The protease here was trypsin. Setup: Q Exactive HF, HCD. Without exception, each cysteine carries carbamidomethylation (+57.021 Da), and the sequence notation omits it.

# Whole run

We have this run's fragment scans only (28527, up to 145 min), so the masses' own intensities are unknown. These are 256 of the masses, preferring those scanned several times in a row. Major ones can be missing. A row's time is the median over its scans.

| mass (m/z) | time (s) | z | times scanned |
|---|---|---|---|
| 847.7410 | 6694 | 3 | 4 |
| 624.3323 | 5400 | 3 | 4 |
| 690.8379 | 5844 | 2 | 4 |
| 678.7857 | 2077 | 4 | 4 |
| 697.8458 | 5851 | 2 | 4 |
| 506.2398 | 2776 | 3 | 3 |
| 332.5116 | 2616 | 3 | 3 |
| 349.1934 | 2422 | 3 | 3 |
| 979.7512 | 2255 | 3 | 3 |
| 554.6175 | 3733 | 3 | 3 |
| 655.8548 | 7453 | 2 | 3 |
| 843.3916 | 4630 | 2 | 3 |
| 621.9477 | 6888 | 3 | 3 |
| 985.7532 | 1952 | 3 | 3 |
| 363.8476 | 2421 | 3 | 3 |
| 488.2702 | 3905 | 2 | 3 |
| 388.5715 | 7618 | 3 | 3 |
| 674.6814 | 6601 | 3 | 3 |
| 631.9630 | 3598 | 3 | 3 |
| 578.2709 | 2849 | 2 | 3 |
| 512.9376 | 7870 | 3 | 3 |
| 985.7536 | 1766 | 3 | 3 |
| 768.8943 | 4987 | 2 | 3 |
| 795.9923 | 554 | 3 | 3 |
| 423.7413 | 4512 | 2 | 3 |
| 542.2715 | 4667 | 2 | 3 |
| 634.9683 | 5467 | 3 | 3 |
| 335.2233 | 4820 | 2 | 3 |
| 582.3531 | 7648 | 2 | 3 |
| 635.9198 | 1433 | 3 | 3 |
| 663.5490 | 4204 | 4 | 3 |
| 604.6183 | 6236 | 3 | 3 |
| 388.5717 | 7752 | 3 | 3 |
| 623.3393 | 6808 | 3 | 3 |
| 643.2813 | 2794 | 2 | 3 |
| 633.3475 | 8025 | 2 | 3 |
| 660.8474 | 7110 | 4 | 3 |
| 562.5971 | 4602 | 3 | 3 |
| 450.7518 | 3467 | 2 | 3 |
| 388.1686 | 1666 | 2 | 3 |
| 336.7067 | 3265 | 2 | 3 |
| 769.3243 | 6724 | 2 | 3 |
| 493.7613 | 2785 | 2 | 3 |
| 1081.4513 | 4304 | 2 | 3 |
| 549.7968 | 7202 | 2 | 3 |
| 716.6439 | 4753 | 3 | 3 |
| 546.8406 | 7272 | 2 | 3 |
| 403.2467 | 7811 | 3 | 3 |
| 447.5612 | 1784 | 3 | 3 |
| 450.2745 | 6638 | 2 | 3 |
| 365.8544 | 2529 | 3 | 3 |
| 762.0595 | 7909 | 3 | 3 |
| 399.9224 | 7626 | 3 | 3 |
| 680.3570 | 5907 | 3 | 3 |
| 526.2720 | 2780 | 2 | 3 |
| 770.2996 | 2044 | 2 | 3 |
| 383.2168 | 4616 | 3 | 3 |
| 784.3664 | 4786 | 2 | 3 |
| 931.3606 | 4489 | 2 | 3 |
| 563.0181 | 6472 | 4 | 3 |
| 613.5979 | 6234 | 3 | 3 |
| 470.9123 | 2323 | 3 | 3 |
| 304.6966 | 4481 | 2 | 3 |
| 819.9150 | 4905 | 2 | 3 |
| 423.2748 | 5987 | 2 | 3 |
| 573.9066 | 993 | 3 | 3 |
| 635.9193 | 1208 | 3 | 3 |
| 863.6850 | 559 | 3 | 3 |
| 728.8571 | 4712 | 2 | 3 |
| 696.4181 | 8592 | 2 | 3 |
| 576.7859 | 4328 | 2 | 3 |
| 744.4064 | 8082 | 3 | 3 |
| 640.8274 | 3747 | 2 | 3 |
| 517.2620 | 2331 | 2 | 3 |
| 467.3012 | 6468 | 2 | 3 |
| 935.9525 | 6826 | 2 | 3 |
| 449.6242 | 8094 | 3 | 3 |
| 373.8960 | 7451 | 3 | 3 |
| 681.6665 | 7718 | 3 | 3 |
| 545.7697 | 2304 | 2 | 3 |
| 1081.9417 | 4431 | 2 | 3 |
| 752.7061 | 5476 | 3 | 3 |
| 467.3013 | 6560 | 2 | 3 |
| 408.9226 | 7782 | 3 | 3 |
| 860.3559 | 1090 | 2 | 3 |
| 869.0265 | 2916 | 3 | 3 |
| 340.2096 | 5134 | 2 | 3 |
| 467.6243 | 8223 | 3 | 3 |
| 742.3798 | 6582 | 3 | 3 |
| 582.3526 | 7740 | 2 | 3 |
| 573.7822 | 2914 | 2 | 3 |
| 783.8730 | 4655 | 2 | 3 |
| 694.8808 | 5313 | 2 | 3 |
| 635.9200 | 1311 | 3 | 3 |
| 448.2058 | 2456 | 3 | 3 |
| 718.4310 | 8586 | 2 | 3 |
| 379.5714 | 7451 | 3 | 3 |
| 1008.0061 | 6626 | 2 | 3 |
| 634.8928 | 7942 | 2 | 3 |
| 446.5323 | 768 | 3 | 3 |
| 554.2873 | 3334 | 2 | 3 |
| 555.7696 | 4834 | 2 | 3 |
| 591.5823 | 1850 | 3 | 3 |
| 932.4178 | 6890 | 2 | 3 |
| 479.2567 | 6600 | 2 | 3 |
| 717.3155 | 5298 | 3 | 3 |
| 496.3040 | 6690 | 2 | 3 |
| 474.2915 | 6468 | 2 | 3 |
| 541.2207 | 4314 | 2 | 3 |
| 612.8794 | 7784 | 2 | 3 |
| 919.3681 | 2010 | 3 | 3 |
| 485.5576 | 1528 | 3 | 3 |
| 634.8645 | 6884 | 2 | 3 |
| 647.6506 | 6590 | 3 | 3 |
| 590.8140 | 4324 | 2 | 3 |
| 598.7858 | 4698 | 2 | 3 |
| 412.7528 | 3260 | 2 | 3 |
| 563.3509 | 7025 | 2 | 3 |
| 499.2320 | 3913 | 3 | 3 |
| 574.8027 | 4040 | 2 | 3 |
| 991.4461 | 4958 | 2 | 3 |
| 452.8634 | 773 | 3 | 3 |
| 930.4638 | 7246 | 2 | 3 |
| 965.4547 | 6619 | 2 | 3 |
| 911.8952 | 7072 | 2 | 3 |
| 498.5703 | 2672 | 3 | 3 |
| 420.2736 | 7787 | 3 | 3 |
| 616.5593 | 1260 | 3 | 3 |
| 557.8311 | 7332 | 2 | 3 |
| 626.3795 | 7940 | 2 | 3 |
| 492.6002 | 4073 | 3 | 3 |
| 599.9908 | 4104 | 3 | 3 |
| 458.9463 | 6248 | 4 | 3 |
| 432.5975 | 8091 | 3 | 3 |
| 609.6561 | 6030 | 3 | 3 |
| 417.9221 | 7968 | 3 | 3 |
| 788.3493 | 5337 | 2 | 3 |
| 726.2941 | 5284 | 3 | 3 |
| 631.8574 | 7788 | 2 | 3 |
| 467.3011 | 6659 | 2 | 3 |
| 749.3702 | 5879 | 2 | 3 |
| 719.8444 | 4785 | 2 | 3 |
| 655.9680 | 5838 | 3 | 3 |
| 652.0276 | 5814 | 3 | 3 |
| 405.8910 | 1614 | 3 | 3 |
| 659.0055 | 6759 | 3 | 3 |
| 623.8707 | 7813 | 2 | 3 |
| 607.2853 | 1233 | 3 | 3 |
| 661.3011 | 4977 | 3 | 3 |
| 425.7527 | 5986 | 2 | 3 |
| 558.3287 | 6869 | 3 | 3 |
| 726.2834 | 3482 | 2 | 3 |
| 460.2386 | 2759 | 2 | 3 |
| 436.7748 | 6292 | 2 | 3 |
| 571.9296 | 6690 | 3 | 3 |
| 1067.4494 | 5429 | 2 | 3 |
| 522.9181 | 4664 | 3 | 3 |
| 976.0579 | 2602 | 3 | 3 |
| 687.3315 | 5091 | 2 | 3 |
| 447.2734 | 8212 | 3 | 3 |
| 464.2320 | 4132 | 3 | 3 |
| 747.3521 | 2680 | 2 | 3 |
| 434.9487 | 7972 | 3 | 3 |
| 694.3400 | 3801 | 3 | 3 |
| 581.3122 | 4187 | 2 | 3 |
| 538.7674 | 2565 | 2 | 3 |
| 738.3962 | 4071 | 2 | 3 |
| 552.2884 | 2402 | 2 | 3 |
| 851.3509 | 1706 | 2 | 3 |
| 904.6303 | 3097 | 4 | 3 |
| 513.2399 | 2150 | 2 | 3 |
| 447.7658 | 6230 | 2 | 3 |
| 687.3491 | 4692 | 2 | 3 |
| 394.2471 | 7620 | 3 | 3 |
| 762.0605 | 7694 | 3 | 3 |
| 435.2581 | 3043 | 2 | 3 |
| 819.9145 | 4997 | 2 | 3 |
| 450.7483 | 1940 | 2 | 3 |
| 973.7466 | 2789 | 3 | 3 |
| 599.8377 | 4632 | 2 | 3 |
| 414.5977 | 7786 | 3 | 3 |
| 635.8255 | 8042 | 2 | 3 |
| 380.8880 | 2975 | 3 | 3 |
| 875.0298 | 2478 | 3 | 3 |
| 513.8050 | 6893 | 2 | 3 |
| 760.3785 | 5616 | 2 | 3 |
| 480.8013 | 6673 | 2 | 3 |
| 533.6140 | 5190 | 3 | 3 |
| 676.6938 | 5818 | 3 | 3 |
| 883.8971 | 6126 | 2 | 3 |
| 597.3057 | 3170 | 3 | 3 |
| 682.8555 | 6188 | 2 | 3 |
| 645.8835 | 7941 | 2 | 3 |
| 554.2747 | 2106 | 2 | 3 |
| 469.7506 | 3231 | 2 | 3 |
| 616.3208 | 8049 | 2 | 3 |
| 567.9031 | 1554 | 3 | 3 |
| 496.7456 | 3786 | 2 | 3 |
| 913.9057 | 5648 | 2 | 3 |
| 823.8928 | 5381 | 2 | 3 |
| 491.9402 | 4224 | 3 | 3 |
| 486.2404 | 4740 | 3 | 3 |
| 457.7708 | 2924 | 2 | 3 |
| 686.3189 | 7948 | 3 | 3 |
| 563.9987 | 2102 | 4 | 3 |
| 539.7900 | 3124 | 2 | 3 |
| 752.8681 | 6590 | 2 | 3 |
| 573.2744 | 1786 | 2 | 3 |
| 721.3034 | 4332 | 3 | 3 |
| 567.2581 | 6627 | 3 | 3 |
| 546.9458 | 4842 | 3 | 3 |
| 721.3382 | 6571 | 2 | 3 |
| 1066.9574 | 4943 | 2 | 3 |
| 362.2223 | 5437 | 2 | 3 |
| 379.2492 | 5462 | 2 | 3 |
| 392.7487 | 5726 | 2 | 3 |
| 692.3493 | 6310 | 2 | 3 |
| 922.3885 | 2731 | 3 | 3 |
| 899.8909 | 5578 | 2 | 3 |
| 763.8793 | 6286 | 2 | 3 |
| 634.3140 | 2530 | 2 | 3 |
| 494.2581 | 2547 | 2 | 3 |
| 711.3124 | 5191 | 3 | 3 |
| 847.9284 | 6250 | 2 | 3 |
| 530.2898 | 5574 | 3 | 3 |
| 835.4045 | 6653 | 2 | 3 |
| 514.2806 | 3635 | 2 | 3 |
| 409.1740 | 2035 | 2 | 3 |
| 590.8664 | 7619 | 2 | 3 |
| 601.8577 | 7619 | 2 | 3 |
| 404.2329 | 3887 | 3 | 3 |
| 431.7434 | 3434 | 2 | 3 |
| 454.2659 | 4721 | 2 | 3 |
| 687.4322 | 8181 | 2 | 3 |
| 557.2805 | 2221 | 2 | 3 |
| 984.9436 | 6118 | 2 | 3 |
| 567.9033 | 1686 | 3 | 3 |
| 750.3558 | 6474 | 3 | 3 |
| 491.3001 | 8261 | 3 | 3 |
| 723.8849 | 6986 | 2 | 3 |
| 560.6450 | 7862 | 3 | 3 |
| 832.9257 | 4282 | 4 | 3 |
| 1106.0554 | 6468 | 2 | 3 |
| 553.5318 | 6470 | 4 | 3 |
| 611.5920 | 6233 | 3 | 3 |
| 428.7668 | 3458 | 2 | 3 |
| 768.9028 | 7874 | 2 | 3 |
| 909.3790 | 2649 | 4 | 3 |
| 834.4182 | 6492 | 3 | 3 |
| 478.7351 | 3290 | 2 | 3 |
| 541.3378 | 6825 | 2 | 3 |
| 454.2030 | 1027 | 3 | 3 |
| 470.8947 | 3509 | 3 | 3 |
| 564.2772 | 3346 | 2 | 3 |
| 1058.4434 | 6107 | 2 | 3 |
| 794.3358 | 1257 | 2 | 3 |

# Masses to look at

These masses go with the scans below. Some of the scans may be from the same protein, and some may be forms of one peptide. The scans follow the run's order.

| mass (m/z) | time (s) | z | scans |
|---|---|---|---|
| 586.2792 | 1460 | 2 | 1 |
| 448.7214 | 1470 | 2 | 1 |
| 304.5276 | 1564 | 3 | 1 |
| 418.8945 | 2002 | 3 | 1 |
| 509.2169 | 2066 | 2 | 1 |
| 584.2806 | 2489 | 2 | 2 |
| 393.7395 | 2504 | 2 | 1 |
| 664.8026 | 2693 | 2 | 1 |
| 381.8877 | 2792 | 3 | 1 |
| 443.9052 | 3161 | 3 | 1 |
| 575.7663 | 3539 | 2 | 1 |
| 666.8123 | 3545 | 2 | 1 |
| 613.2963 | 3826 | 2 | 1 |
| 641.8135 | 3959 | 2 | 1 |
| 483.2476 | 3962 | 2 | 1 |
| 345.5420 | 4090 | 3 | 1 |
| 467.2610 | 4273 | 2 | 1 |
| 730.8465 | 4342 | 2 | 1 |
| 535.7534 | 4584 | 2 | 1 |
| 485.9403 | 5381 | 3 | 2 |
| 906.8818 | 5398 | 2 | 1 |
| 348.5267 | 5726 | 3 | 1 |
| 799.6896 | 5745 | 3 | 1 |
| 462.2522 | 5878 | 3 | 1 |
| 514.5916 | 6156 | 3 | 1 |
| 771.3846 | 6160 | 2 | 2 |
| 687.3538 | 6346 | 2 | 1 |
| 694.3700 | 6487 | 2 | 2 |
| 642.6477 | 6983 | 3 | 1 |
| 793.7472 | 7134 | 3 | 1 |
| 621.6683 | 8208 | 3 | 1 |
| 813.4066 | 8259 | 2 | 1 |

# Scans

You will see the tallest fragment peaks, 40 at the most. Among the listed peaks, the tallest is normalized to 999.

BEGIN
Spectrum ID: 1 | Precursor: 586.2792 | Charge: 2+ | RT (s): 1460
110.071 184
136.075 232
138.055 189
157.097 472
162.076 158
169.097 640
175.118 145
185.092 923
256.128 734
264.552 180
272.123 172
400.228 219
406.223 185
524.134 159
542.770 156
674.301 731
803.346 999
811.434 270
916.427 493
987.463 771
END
Top candidate: SPALENCPQR
Chance of being right: 0.99
Identified fragments:
y(6) 803.346
b(2) 185.092
y(8) 987.463
b(3) 256.128
y(5) 674.301
internal-PA 169.097
y(7) 916.427
a(2) 157.097
y(3) 400.228
y(1) 175.118

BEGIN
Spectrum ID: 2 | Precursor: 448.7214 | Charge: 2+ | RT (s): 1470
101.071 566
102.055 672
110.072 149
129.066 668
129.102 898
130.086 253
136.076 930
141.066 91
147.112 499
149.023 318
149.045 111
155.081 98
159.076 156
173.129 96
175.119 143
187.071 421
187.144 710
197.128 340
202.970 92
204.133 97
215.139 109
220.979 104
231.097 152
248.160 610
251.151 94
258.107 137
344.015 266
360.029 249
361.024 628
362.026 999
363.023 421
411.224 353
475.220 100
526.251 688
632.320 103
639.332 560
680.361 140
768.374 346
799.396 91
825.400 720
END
Top candidate: AGEIDYTK
Chance of being right: 0.99
Identified fragments:
Y immonium 136.076
y(1)-H2O 129.102
y(7) 825.400
y(4) 526.251
E immonium 102.055
b(2) 129.066
y(2) 248.160
a(2) 101.071
y(5) 639.332
y(1) 147.112
internal-GE 187.071
y(3) 411.224
y(6) 768.374
y(1)-NH3 130.086
internal-GE-CO 159.076
b(3) 258.107

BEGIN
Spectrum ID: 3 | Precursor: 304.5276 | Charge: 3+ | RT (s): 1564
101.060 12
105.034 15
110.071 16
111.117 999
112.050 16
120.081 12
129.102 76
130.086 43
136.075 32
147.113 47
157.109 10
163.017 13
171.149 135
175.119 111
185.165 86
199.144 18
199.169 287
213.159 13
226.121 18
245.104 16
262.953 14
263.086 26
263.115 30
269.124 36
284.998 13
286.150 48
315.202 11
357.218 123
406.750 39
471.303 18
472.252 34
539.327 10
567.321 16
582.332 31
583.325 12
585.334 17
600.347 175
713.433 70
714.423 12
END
Top candidate: VVIERPAK
Chance of being right: 0.99
Identified fragments:
y(5) 600.347
a(2) 171.149
y(6)++ 357.218
y(1)-H2O 129.102
y(6) 713.433
y(1) 147.113
y(1)-NH3 130.086
y(7)++ 406.750
y(5)-H2O 582.332
y(4) 471.303
b(2) 199.144
y(3) 315.202

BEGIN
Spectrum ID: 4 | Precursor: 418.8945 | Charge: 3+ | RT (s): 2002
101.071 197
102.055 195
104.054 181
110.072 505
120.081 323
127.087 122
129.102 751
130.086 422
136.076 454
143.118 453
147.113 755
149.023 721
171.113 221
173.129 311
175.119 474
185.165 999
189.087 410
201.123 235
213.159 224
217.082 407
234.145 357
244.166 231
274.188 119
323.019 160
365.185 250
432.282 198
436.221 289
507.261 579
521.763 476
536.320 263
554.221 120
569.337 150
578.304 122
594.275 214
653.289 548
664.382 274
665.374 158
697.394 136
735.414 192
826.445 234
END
Top candidate: unknown

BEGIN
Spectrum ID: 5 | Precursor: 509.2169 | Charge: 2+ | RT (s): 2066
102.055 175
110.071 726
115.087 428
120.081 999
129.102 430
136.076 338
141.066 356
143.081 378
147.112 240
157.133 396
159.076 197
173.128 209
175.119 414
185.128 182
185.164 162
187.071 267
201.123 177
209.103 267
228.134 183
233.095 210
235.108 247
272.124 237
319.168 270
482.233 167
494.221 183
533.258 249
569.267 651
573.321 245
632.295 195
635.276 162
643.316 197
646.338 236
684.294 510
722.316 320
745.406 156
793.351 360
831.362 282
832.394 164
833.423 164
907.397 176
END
Top candidate: ADFN[+0.9840]SYGSR
Chance of being right: 0.99
Identified fragments:
F immonium 120.081
y(5) 569.267
y(6) 684.294
y(1) 175.119
Y immonium 136.076
y(7) 831.362
y(3) 319.168
b(2) 187.071
a(2) 159.076
y(4) 482.233

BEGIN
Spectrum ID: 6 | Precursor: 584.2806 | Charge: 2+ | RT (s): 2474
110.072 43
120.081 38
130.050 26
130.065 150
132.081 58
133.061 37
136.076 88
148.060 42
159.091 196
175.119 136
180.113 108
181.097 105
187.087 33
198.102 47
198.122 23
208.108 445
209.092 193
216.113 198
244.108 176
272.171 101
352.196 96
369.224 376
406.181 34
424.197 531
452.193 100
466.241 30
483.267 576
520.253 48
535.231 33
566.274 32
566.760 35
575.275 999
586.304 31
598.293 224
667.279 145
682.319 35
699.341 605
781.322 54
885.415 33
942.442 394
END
Top candidate: QPGWTDNPPR
Chance of being right: 0.99
Identified fragments:
precursor-H2O++ 575.275
y(6) 699.341
y(4) 483.267
b(2)-H2O 208.108
y(8) 942.442
y(3) 369.224
y(5) 598.293
internal-GW-CO 216.113
W immonium 159.091
b(2)-NH3 209.092
internal-GW 244.108
b(6)-H2O 667.279
y(1) 175.119
y(2) 272.171
b(4)-NH3 452.193
y(3)-NH3 352.196
b(7)-H2O 781.322
y(9)++ 520.253
y(6)-NH3 682.319
y(7) 885.415
y(4)-NH3 466.241
a(2) 198.122

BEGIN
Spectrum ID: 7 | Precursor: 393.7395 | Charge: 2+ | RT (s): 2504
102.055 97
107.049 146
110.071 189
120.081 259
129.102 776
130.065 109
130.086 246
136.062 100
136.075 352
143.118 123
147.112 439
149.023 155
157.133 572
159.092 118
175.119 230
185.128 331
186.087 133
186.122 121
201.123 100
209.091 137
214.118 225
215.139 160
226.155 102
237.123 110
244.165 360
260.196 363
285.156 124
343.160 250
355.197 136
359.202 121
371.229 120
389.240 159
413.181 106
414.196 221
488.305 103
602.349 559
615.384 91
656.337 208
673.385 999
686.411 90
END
Top candidate: IANVEIK
Chance of being right: 0.99
Identified fragments:
y(6) 673.385
y(1)-H2O 129.102
a(2) 157.133
y(5) 602.349
y(1) 147.112
y(2) 260.196
b(2) 185.128
internal-NVE 343.160
y(1)-NH3 130.086
internal-NV 214.118
internal-ANVE 414.196
y(3) 389.240
internal-AN 186.087
internal-ANV 285.156
internal-NV-CO 186.122
y(3)-H2O 371.229
y(4) 488.305
E immonium 102.055

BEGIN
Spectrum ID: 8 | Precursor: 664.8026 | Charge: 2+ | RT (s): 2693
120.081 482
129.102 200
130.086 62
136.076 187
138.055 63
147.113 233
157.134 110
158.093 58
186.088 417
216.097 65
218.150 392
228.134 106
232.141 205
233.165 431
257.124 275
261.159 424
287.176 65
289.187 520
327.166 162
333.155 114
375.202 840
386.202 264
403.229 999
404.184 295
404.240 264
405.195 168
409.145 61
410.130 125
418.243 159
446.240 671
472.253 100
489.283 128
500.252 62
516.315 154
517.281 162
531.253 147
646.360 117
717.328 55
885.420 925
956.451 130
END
Top candidate: GNNSAPAWSPDGR
Chance of being right: 0.90
Identified fragments:
y(8) 885.420
y(2) 232.141
y(5) 531.253
y(9) 956.451
y(1)-NH3 158.093
y(6) 717.328

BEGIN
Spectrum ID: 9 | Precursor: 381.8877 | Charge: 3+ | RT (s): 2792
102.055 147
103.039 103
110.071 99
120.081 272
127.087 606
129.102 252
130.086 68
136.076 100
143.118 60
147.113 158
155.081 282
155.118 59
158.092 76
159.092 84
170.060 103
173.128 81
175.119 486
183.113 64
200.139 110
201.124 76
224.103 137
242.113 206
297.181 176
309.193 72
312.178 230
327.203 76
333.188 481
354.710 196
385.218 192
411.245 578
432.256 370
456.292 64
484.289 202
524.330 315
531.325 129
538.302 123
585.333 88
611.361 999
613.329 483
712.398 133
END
Top candidate: RVEVEVVGTR
Chance of being right: 0.99
Identified fragments:
y(1) 175.119
b(5) 613.329
y(3) 333.188
y(4) 432.256
b(2)-NH3++ 120.081
b(4) 484.289
b(3) 385.218
E immonium 102.055
b(6) 712.398
y(5) 531.325
a(5) 585.333
y(1)-NH3 158.092
a(4) 456.292

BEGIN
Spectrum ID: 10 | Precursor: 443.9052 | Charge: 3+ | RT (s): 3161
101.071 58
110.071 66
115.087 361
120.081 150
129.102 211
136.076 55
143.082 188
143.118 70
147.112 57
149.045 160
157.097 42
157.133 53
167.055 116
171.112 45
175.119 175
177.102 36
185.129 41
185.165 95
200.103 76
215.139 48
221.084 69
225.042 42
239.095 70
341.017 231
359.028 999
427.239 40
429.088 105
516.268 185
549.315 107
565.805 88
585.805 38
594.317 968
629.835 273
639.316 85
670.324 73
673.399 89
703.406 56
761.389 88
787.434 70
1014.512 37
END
Top candidate: AAGVNRPDVFQR
Chance of being right: 0.99
Identified fragments:
y(10)++ 594.317
a(2) 115.087
y(11)++ 629.835
internal-GV-CO 129.102
b(2) 143.082
y(8)++ 516.268
y(1) 175.119
F immonium 120.081
y(4) 549.315
y(6) 761.389
y(9)++ 565.805
b(3) 200.103
Q immonium 101.071
internal-GV 157.097
internal-GVNR 427.239
y(10)-NH3++ 585.805
y(8)-NH3 1014.512

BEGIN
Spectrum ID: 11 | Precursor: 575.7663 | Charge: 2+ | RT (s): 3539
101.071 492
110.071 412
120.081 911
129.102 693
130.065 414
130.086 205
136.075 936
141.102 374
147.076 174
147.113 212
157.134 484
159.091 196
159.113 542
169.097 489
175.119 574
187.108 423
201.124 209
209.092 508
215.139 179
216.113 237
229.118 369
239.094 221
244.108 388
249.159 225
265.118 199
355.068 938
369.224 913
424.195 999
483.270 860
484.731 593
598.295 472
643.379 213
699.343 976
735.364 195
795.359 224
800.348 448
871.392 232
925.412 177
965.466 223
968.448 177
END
Against scan 6, the neutral mass is about 17.03 Da lighter. Recurring here: that scan's y(1), y(3), y(4), y(5) and y(6).
Top candidate: [-17.0265]-QPGWTDNPPR
Chance of being right: 0.99
Identified fragments:
y(6) 699.343
y(3) 369.224
y(4) 483.270
y(1) 175.119
b(2) 209.092
Q immonium 101.071
y(5) 598.295
W immonium 159.091
y(8)-NH3 925.412

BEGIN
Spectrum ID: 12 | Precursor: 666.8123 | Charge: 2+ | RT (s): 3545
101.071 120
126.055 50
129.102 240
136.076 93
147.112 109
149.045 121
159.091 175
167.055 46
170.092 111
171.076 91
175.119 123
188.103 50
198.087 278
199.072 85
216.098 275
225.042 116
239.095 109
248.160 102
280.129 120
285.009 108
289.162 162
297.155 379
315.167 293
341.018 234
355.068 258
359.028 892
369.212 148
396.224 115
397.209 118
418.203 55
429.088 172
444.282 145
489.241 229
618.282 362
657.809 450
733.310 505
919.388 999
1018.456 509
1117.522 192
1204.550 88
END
Top candidate: QSVVWDEAENR
Chance of being right: 0.99
Identified fragments:
y(7) 919.388
y(8) 1018.456
y(6) 733.310
precursor-H2O++ 657.809
b(3)-H2O 297.155
y(5) 618.282
b(3) 315.167
b(2)-H2O 198.087
b(2) 216.098
y(4) 489.241
y(9) 1117.522
W immonium 159.091
y(2) 289.162
y(1) 175.119
a(1) 101.071
b(4)-NH3 397.209
b(4)-H2O 396.224
y(10) 1204.550
b(2)-NH3 199.072
y(3) 418.203
a(2) 188.103

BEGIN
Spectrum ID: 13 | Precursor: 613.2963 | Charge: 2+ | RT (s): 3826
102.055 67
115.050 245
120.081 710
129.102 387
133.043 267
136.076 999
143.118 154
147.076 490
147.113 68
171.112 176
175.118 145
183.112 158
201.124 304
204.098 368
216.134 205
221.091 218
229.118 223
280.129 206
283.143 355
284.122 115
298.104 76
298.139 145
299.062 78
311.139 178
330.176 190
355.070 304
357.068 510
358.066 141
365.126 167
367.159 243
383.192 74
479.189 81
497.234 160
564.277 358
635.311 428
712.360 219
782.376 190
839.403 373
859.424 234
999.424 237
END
Top candidate: SKNPDAVFYGGA
Chance of being right: 0.99
Identified fragments:
Y immonium 136.076
F immonium 120.081
y(2) 147.076
y(3) 204.098
y(4) 367.159
b(8) 859.424
b(7) 712.360
b(2) 216.134
b(3) 330.176
internal-PDA 284.122
internal-PDAV 383.192

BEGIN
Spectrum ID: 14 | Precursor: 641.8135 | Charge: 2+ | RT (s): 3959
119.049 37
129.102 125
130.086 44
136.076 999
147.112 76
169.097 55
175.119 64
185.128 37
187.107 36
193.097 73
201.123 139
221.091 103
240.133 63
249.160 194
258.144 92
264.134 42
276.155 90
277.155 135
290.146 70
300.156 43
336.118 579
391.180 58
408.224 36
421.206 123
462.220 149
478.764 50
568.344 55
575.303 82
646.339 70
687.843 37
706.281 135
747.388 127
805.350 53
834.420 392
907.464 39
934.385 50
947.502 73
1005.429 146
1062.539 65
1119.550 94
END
Top candidate: YGDISTAIADEK
Chance of being right: 0.99
Identified fragments:
Y immonium 136.076
b(3) 336.118
y(8) 834.420
y(4) 462.220
internal-IS 201.123
y(7) 747.388
y(1)-H2O 129.102
b(2) 221.091
y(11) 1119.550
y(2)-H2O 258.144
y(2) 276.155
y(5) 575.303
y(1) 147.112
a(2) 193.097
y(9) 947.502
y(6) 646.339
y(10) 1062.539
y(3) 391.180
y(1)-NH3 130.086
internal-IAD 300.156
internal-AI 185.128

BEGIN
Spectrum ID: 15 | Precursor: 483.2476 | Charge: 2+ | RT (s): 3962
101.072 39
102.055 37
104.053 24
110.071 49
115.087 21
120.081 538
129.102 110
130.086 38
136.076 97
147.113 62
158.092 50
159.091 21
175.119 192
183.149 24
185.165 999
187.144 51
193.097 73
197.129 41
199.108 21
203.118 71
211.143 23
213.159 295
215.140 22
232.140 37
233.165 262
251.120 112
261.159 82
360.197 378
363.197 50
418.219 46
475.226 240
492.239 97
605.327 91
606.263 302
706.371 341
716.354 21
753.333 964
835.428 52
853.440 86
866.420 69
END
Top candidate: VIFMDQGR
Chance of being right: 0.99
Identified fragments:
a(2) 185.165
y(6) 753.333
F immonium 120.081
y(3) 360.197
y(5) 606.263
b(2) 213.159
internal-IF-CO 233.165
y(4) 475.226
y(1) 175.119
internal-IF 261.159
y(7) 866.420
y(1)-NH3 158.092
Q immonium 101.072
y(2) 232.140
M immonium 104.053

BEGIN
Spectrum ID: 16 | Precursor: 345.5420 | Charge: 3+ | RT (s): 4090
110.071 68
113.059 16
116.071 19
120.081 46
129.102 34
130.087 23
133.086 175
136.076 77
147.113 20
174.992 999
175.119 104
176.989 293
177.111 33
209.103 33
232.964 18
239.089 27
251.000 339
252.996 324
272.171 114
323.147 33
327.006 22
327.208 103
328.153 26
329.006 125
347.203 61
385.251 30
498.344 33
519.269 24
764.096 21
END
Top candidate: AHNLTLLPR
Chance of being right: 0.90
Identified fragments:
y(2) 272.171
y(1) 175.119
H immonium 110.071
b(2) 209.103
b(3) 323.147
y(4) 498.344
y(3) 385.251
b(5)-H2O 519.269

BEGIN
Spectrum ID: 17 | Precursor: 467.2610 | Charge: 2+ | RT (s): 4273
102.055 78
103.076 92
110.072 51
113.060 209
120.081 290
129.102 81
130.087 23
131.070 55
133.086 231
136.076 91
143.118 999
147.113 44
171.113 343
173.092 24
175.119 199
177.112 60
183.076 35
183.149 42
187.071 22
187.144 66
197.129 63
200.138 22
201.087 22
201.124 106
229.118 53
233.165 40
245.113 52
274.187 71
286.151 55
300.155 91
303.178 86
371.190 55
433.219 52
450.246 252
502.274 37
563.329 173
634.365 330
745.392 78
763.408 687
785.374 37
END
Top candidate: AVEALFQR
Chance of being right: 0.99
Identified fragments:
a(2) 143.118
y(6) 763.408
b(2) 171.113
y(5) 634.365
F immonium 120.081
y(3) 450.246
y(1) 175.119
y(4) 563.329
internal-VE-CO 201.124
b(3) 300.155
y(2) 303.178
y(6)-H2O 745.392
E immonium 102.055
b(4) 371.190
y(2)-NH3 286.151
internal-VE 229.118
y(3)-NH3 433.219
internal-EA-H2O 183.076
internal-EA-CO 173.092
internal-EA 201.087

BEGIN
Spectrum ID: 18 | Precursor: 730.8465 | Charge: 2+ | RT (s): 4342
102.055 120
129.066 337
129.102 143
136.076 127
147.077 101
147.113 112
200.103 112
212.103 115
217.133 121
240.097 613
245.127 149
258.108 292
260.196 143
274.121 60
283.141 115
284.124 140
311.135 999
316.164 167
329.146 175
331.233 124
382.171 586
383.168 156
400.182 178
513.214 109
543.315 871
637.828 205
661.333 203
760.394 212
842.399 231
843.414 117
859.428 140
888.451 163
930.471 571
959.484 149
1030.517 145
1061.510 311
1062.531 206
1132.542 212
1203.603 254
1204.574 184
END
Top candidate: EQAAMAQGMPDALK
Chance of being right: 0.99
Identified fragments:
b(3)-H2O 311.135
y(5) 543.315
b(2)-H2O 240.097
b(4)-H2O 382.171
y(9) 930.471
y(10) 1061.510
b(2) 258.108
y(8)-NH3 842.399
y(11) 1132.542
b(4) 400.182
b(3) 329.146
y(1)-H2O 129.102
y(2) 260.196
internal-PDA 284.124
y(8) 859.428
y(3) 331.233
a(1) 102.055
y(1) 147.113
internal-QA 200.103
b(5)-H2O 513.214
internal-AAM 274.121

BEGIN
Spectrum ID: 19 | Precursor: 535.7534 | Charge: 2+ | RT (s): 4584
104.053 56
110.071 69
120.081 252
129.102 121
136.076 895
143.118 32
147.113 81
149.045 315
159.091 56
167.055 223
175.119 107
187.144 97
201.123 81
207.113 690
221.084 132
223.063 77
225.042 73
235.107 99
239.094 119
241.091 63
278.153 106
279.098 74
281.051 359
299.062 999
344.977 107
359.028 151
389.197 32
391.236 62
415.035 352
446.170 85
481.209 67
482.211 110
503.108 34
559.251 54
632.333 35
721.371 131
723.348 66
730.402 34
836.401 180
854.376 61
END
Top candidate: AYDGAMALMK
Chance of being right: 0.80
Identified fragments:
Y immonium 136.076
a(2) 207.113
y(8) 836.401
y(7) 721.371
y(1)-H2O 129.102
y(2) 278.153
b(2) 235.107
y(1) 147.113
y(3) 391.236
M immonium 104.053

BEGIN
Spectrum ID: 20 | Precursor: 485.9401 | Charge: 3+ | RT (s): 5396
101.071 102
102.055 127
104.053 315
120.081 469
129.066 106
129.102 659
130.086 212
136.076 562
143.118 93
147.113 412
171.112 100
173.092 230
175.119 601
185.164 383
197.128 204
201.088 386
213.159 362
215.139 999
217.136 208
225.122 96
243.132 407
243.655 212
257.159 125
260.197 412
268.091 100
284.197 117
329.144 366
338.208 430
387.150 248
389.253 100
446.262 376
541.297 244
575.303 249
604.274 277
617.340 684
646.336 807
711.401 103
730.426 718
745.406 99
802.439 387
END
Top candidate: IVAEQLGVAEADIK
Chance of being right: 0.99
Identified fragments:
y(6) 646.336
y(1)-H2O 129.102
y(1) 147.113
y(2) 260.197
y(8) 802.439
a(2) 185.164
y(4) 446.262
internal-AEQ 329.144
b(2) 213.159
y(5) 575.303
internal-AEAD 387.150
b(5) 541.297
y(1)-NH3 130.086
E immonium 102.055
b(3) 284.197
b(7) 711.401
Q immonium 101.071
y(7) 745.406

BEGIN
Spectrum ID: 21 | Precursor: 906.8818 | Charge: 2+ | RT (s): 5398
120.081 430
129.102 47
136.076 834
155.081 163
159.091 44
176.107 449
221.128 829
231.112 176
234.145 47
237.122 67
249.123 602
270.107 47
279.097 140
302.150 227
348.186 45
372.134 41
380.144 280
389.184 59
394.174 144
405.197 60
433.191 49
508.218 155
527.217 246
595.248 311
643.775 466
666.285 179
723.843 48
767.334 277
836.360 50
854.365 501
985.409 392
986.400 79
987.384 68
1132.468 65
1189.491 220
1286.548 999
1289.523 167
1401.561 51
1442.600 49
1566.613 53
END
Top candidate: FTYDPGFMSTASCNSK
Chance of being right: 0.99
Identified fragments:
y(12) 1286.548
Y immonium 136.076
a(2) 221.128
b(2) 249.123
y(8) 854.365
y(12)++ 643.775
F immonium 120.081
y(9) 985.409
y(5) 595.248
internal-TYD 380.144
y(7) 767.334
b(4) 527.217
internal-PGF 302.150
y(11) 1189.491
y(6) 666.285
b(2)-H2O 231.112
internal-PG 155.081
y(4) 508.218
b(3)-H2O 394.174
internal-YD 279.097
y(10) 1132.468
y(13) 1401.561
y(8)-H2O 836.360
internal-PGFM 433.191
y(2) 234.145
internal-DPG 270.107
y(1)-H2O 129.102
y(3) 348.186

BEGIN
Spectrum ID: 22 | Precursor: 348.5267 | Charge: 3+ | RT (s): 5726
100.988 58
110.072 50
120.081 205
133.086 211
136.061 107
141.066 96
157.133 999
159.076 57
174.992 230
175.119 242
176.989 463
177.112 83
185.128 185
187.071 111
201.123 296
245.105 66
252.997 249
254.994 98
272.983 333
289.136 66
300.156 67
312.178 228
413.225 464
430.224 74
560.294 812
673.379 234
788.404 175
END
Top candidate: ALADIFTHR
Chance of being right: 0.99
Identified fragments:
a(2) 157.133
y(4) 560.294
y(3) 413.225
y(1) 175.119
y(5) 673.379
y(2) 312.178
F immonium 120.081
b(2) 185.128
y(6) 788.404
internal-AD 187.071
y(7)++ 430.224
internal-LAD 300.156
internal-AD-CO 159.076
H immonium 110.072

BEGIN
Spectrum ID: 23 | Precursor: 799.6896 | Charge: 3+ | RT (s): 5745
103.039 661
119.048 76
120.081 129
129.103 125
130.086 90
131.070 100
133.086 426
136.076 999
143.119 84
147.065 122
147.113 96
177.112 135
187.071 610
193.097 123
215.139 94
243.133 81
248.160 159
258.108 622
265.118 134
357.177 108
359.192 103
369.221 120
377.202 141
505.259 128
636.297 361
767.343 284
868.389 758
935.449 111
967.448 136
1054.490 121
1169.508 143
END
Top candidate: GEAVNTATTYGYDSVTMMQETK
Chance of being right: 0.99
Identified fragments:
Y immonium 136.076
y(7) 868.389
b(3) 258.108
b(2) 187.071
y(5) 636.297
y(6) 767.343
y(2) 248.160
y(10) 1169.508
y(3) 377.202
y(8) 967.448
internal-TY 265.118
y(4) 505.259
y(1)-H2O 129.103
y(9) 1054.490
b(4) 357.177
y(3)-H2O 359.192
y(1) 147.113
y(1)-NH3 130.086

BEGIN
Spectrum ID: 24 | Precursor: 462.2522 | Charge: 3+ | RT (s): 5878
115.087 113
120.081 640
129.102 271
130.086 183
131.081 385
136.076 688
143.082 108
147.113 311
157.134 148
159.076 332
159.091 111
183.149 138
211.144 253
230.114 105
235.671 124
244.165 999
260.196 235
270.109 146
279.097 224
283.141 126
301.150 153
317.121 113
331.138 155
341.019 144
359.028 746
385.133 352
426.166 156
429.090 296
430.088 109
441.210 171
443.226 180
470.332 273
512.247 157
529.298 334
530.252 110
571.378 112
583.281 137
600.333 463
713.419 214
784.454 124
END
Top candidate: SAAASAAAALAGQ[+0.9840]VPK
Chance of being right: 0.95
Identified fragments:
y(2) 244.165
y(6) 600.333
a(2) 131.081
y(5) 529.298
b(2) 159.076
y(1) 147.113
y(1)-H2O 129.102
y(7) 713.419
y(1)-NH3 130.086
b(6)-H2O 441.210
b(7)-H2O 512.247
b(4) 301.150
b(8)-H2O 583.281
b(4)-H2O 283.141
y(8) 784.454
internal-AA-CO 115.087
b(7) 530.252
internal-AA 143.082
b(3) 230.114

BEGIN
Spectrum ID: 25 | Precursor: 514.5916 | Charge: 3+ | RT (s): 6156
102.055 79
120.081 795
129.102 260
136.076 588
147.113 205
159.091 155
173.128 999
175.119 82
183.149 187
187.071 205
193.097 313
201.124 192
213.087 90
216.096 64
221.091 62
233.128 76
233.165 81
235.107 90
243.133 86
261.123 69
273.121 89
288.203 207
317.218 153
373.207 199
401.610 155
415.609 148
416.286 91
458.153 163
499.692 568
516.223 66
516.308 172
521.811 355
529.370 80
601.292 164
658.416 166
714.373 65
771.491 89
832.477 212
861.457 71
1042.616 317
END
Top candidate: GYLSPYFINNPEK
Chance of being right: 0.99
Identified fragments:
F immonium 120.081
Y immonium 136.076
a(2) 193.097
y(1)-H2O 129.102
y(1) 147.113
y(3) 373.207
y(5) 601.292
E immonium 102.055
y(6) 714.373
b(2) 221.091

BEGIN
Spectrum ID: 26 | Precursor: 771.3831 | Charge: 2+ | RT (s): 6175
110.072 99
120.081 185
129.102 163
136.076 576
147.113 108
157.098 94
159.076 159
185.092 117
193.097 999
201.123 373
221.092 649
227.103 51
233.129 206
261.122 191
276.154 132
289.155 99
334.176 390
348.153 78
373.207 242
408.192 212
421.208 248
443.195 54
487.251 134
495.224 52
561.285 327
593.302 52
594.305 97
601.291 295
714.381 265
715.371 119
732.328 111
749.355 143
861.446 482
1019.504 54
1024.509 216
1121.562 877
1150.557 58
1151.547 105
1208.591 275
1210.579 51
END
The same neutral mass as scan 25, in a different charge state and at about the same time. The peaks in common include that scan's b(2), y(1), y(3), y(5) and y(6).
Top candidate: GYLSPYFINNPEK
Chance of being right: 0.99
Identified fragments:
a(2) 193.097
y(9) 1121.562
b(2) 221.092
Y immonium 136.076
y(7) 861.446
b(3) 334.176
internal-LS 201.123
y(9)++ 561.285
y(5) 601.291
y(10) 1208.591
y(6) 714.381
b(4) 421.208
y(3) 373.207
y(8) 1024.509
internal-PYF 408.192
internal-PY-CO 233.129
internal-PY 261.122
F immonium 120.081
y(1)-H2O 129.102
y(4) 487.251
y(2) 276.154
internal-SP 185.092
y(1) 147.113
b(10)-H2O 1151.547
internal-SP-CO 157.098
internal-SPY 348.153
internal-SPYF 495.224
internal-PE 227.103

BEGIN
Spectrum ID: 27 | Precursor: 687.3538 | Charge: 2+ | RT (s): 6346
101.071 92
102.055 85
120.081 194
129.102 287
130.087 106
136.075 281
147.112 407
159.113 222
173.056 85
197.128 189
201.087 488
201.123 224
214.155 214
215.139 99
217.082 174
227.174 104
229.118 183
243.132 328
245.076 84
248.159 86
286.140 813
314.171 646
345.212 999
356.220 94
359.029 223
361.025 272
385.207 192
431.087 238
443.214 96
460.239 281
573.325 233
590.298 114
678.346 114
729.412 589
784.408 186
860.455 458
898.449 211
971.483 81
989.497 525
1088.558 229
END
Top candidate: GDLVEMGVLDPTK
Chance of being right: 0.99
Identified fragments:
y(3) 345.212
b(3) 286.140
y(7) 729.412
y(9) 989.497
y(8) 860.455
y(1) 147.112
y(1)-H2O 129.102
y(4) 460.239
y(5) 573.325
y(10) 1088.558
internal-DL-CO 201.123
b(4) 385.207
internal-DL 229.118
precursor-H2O++ 678.346
y(1)-NH3 130.087
y(4)-NH3 443.214
y(2) 248.159
E immonium 102.055
b(2) 173.056
y(9)-H2O 971.483

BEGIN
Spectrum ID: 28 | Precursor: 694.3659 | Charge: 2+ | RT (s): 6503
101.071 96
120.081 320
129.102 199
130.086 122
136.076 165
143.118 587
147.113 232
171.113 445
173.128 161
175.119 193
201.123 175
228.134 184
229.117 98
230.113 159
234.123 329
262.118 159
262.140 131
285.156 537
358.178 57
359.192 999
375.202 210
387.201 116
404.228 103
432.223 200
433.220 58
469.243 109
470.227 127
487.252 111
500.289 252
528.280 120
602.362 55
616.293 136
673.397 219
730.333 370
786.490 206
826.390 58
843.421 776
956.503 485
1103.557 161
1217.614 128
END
Top candidate: GLNFLLNEQPDK
Chance of being right: 0.99
Identified fragments:
y(3) 359.192
y(7) 843.421
a(2) 143.118
b(3) 285.156
y(8) 956.503
b(2) 171.113
y(6) 730.333
internal-NF-CO 234.123
F immonium 120.081
y(1) 147.113
internal-LNF 375.202
b(4) 432.223
y(1)-H2O 129.102
internal-LN 228.134
internal-NF 262.118
y(5) 616.293
y(2) 262.140
y(10) 1217.614
y(4)-NH3 470.227
y(1)-NH3 130.086
b(5)-NH3 528.280
y(4) 487.252
y(4)-H2O 469.243
a(4) 404.228
Q immonium 101.071
y(7)-NH3 826.390

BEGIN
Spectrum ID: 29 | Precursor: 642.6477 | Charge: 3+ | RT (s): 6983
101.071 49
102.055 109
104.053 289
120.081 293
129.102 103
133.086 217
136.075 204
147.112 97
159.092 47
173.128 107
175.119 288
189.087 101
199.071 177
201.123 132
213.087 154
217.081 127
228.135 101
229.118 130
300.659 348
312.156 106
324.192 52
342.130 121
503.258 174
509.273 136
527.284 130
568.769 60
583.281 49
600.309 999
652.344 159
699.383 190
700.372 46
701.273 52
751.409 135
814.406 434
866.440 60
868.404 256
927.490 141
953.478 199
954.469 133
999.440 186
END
Top candidate: QVLADPDEMIDVPGVGDR
Chance of being right: 0.99
Identified fragments:
y(6) 600.309
y(8) 814.406
y(6)++ 300.659
M immonium 104.053
y(1) 175.119
b(8) 868.404
y(7) 699.383
b(9) 999.440
y(5) 503.258
internal-DP 213.087
y(9) 927.490
b(5)-H2O 509.273
internal-ID-CO 201.123
internal-ID 229.118
b(5) 527.284
internal-PDE 342.130
E immonium 102.055
internal-DVP 312.156
b(2) 228.135
b(3)-NH3 324.192
a(1) 101.071
y(6)-NH3 583.281

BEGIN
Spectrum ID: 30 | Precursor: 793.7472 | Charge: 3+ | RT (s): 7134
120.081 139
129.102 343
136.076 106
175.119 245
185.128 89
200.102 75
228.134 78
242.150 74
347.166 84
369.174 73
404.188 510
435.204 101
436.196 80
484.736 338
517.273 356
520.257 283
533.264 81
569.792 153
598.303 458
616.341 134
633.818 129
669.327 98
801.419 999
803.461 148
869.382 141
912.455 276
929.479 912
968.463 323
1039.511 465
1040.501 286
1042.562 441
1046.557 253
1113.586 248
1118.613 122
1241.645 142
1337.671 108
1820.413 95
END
Top candidate: KDVNPDEAVAVGAAIQGQVLGGDR
Chance of being right: 0.99
Identified fragments:
y(8) 801.419
y(9) 929.479
y(4) 404.188
b(10) 1039.511
b(12)++ 598.303
y(10) 1042.562
y(5) 517.273
b(9)++ 484.736
b(9) 968.463
b(10)++ 520.257
y(9)-NH3 912.455
y(11) 1113.586
y(1) 175.119
b(11)++ 569.792
y(13) 1241.645
y(6) 616.341
b(13)++ 633.818
b(14) 1337.671
b(8)++ 435.204
b(6) 669.327
internal-AI 185.128
y(3) 347.166
internal-QV 228.134
internal-GAA 200.102
internal-IQ 242.150

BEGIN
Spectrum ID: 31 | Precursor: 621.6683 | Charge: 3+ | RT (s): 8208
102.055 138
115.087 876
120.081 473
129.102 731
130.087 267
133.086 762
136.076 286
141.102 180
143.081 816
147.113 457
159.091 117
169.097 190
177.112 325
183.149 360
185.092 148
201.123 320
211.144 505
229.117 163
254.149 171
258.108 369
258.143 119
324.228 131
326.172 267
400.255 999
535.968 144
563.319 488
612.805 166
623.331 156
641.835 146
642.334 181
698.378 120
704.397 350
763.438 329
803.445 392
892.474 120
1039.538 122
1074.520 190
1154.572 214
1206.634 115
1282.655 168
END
Top candidate: AADPLIKDFESLYPGVK
Chance of being right: 0.99
Identified fragments:
y(4) 400.255
a(2) 115.087
b(2) 143.081
y(1)-H2O 129.102
internal-PL 211.144
y(5) 563.319
F immonium 120.081
y(1) 147.113
y(14)++ 803.445
b(3) 258.108
internal-PL-CO 183.149
y(7) 763.438
internal-SL 201.123
Y immonium 136.076
internal-DPL 326.172
y(1)-NH3 130.087
y(10) 1154.572
b(12)-NH3++ 642.334
internal-PGV 254.149
y(11) 1282.655
y(11)++ 641.835
y(14)+++ 535.968
E immonium 102.055
internal-PLI 324.228
y(9) 1039.538
y(12)++ 698.378
y(8) 892.474

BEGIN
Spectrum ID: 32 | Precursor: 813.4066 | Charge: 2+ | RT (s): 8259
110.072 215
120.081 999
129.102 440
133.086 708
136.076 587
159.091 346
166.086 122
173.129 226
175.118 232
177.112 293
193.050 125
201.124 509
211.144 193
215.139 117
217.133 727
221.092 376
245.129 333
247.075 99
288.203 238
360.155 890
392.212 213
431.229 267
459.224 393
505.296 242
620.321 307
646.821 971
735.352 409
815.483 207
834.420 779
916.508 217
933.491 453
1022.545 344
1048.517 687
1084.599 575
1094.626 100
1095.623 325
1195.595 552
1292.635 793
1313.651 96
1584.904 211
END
Top candidate: YGIPFDVVDDLTGSK
Chance of being right: 0.99
Identified fragments:
F immonium 120.081
y(12)++ 646.821
internal-PFD 360.155
y(12) 1292.635
y(8) 834.420
internal-PF-CO 217.133
y(10) 1048.517
Y immonium 136.076
y(11) 1195.595
y(9) 933.491
y(1)-H2O 129.102
y(7) 735.352
internal-PFDV 459.224
b(2) 221.092
internal-PF 245.129
y(6) 620.321
b(4) 431.229
y(5) 505.296
y(4) 392.212
internal-IP 211.144
internal-LT 215.139

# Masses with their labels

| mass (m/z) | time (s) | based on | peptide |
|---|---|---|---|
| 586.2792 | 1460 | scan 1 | SPALENCPQR |
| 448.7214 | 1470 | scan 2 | AGEIDYTK |
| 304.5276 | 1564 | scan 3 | VVIERPAK |
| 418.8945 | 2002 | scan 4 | unlabelled |
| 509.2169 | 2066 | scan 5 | ADFN[+0.9840]SYGSR |
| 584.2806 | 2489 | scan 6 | QPGWTDNPPR |
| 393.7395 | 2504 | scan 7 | IANVEIK |
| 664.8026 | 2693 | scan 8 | GNNSAPAWSPDGR |
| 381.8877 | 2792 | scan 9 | RVEVEVVGTR |
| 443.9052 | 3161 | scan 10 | AAGVNRPDVFQR |
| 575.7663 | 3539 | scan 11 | [-17.0265]-QPGWTDNPPR |
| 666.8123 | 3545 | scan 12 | QSVVWDEAENR |
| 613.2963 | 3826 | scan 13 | SKNPDAVFYGGA |
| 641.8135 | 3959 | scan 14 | YGDISTAIADEK |
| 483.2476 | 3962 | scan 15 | VIFMDQGR |
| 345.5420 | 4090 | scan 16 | AHNLTLLPR |
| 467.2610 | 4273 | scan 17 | AVEALFQR |
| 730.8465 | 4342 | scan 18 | EQAAMAQGMPDALK |
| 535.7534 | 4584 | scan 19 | AYDGAMALMK (uncertain) |
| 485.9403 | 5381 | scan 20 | IVAEQLGVAEADIK |
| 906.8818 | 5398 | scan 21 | FTYDPGFMSTASCNSK |
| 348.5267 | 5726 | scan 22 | ALADIFTHR |
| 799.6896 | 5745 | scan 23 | GEAVNTATTYGYDSVTMMQETK |
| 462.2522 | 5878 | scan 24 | SAAASAAAALAGQ[+0.9840]VPK |
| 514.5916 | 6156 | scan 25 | GYLSPYFINNPEK |
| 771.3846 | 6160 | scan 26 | GYLSPYFINNPEK |
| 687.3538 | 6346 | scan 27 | GDLVEMGVLDPTK |
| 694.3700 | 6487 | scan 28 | GLNFLLNEQPDK |
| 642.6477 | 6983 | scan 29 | QVLADPDEMIDVPGVGDR |
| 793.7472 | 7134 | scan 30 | KDVNPDEAVAVGAAIQGQVLGGDR |
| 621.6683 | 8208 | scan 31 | AADPLIKDFESLYPGVK |
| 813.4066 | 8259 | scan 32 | YGIPFDVVDDLTGSK |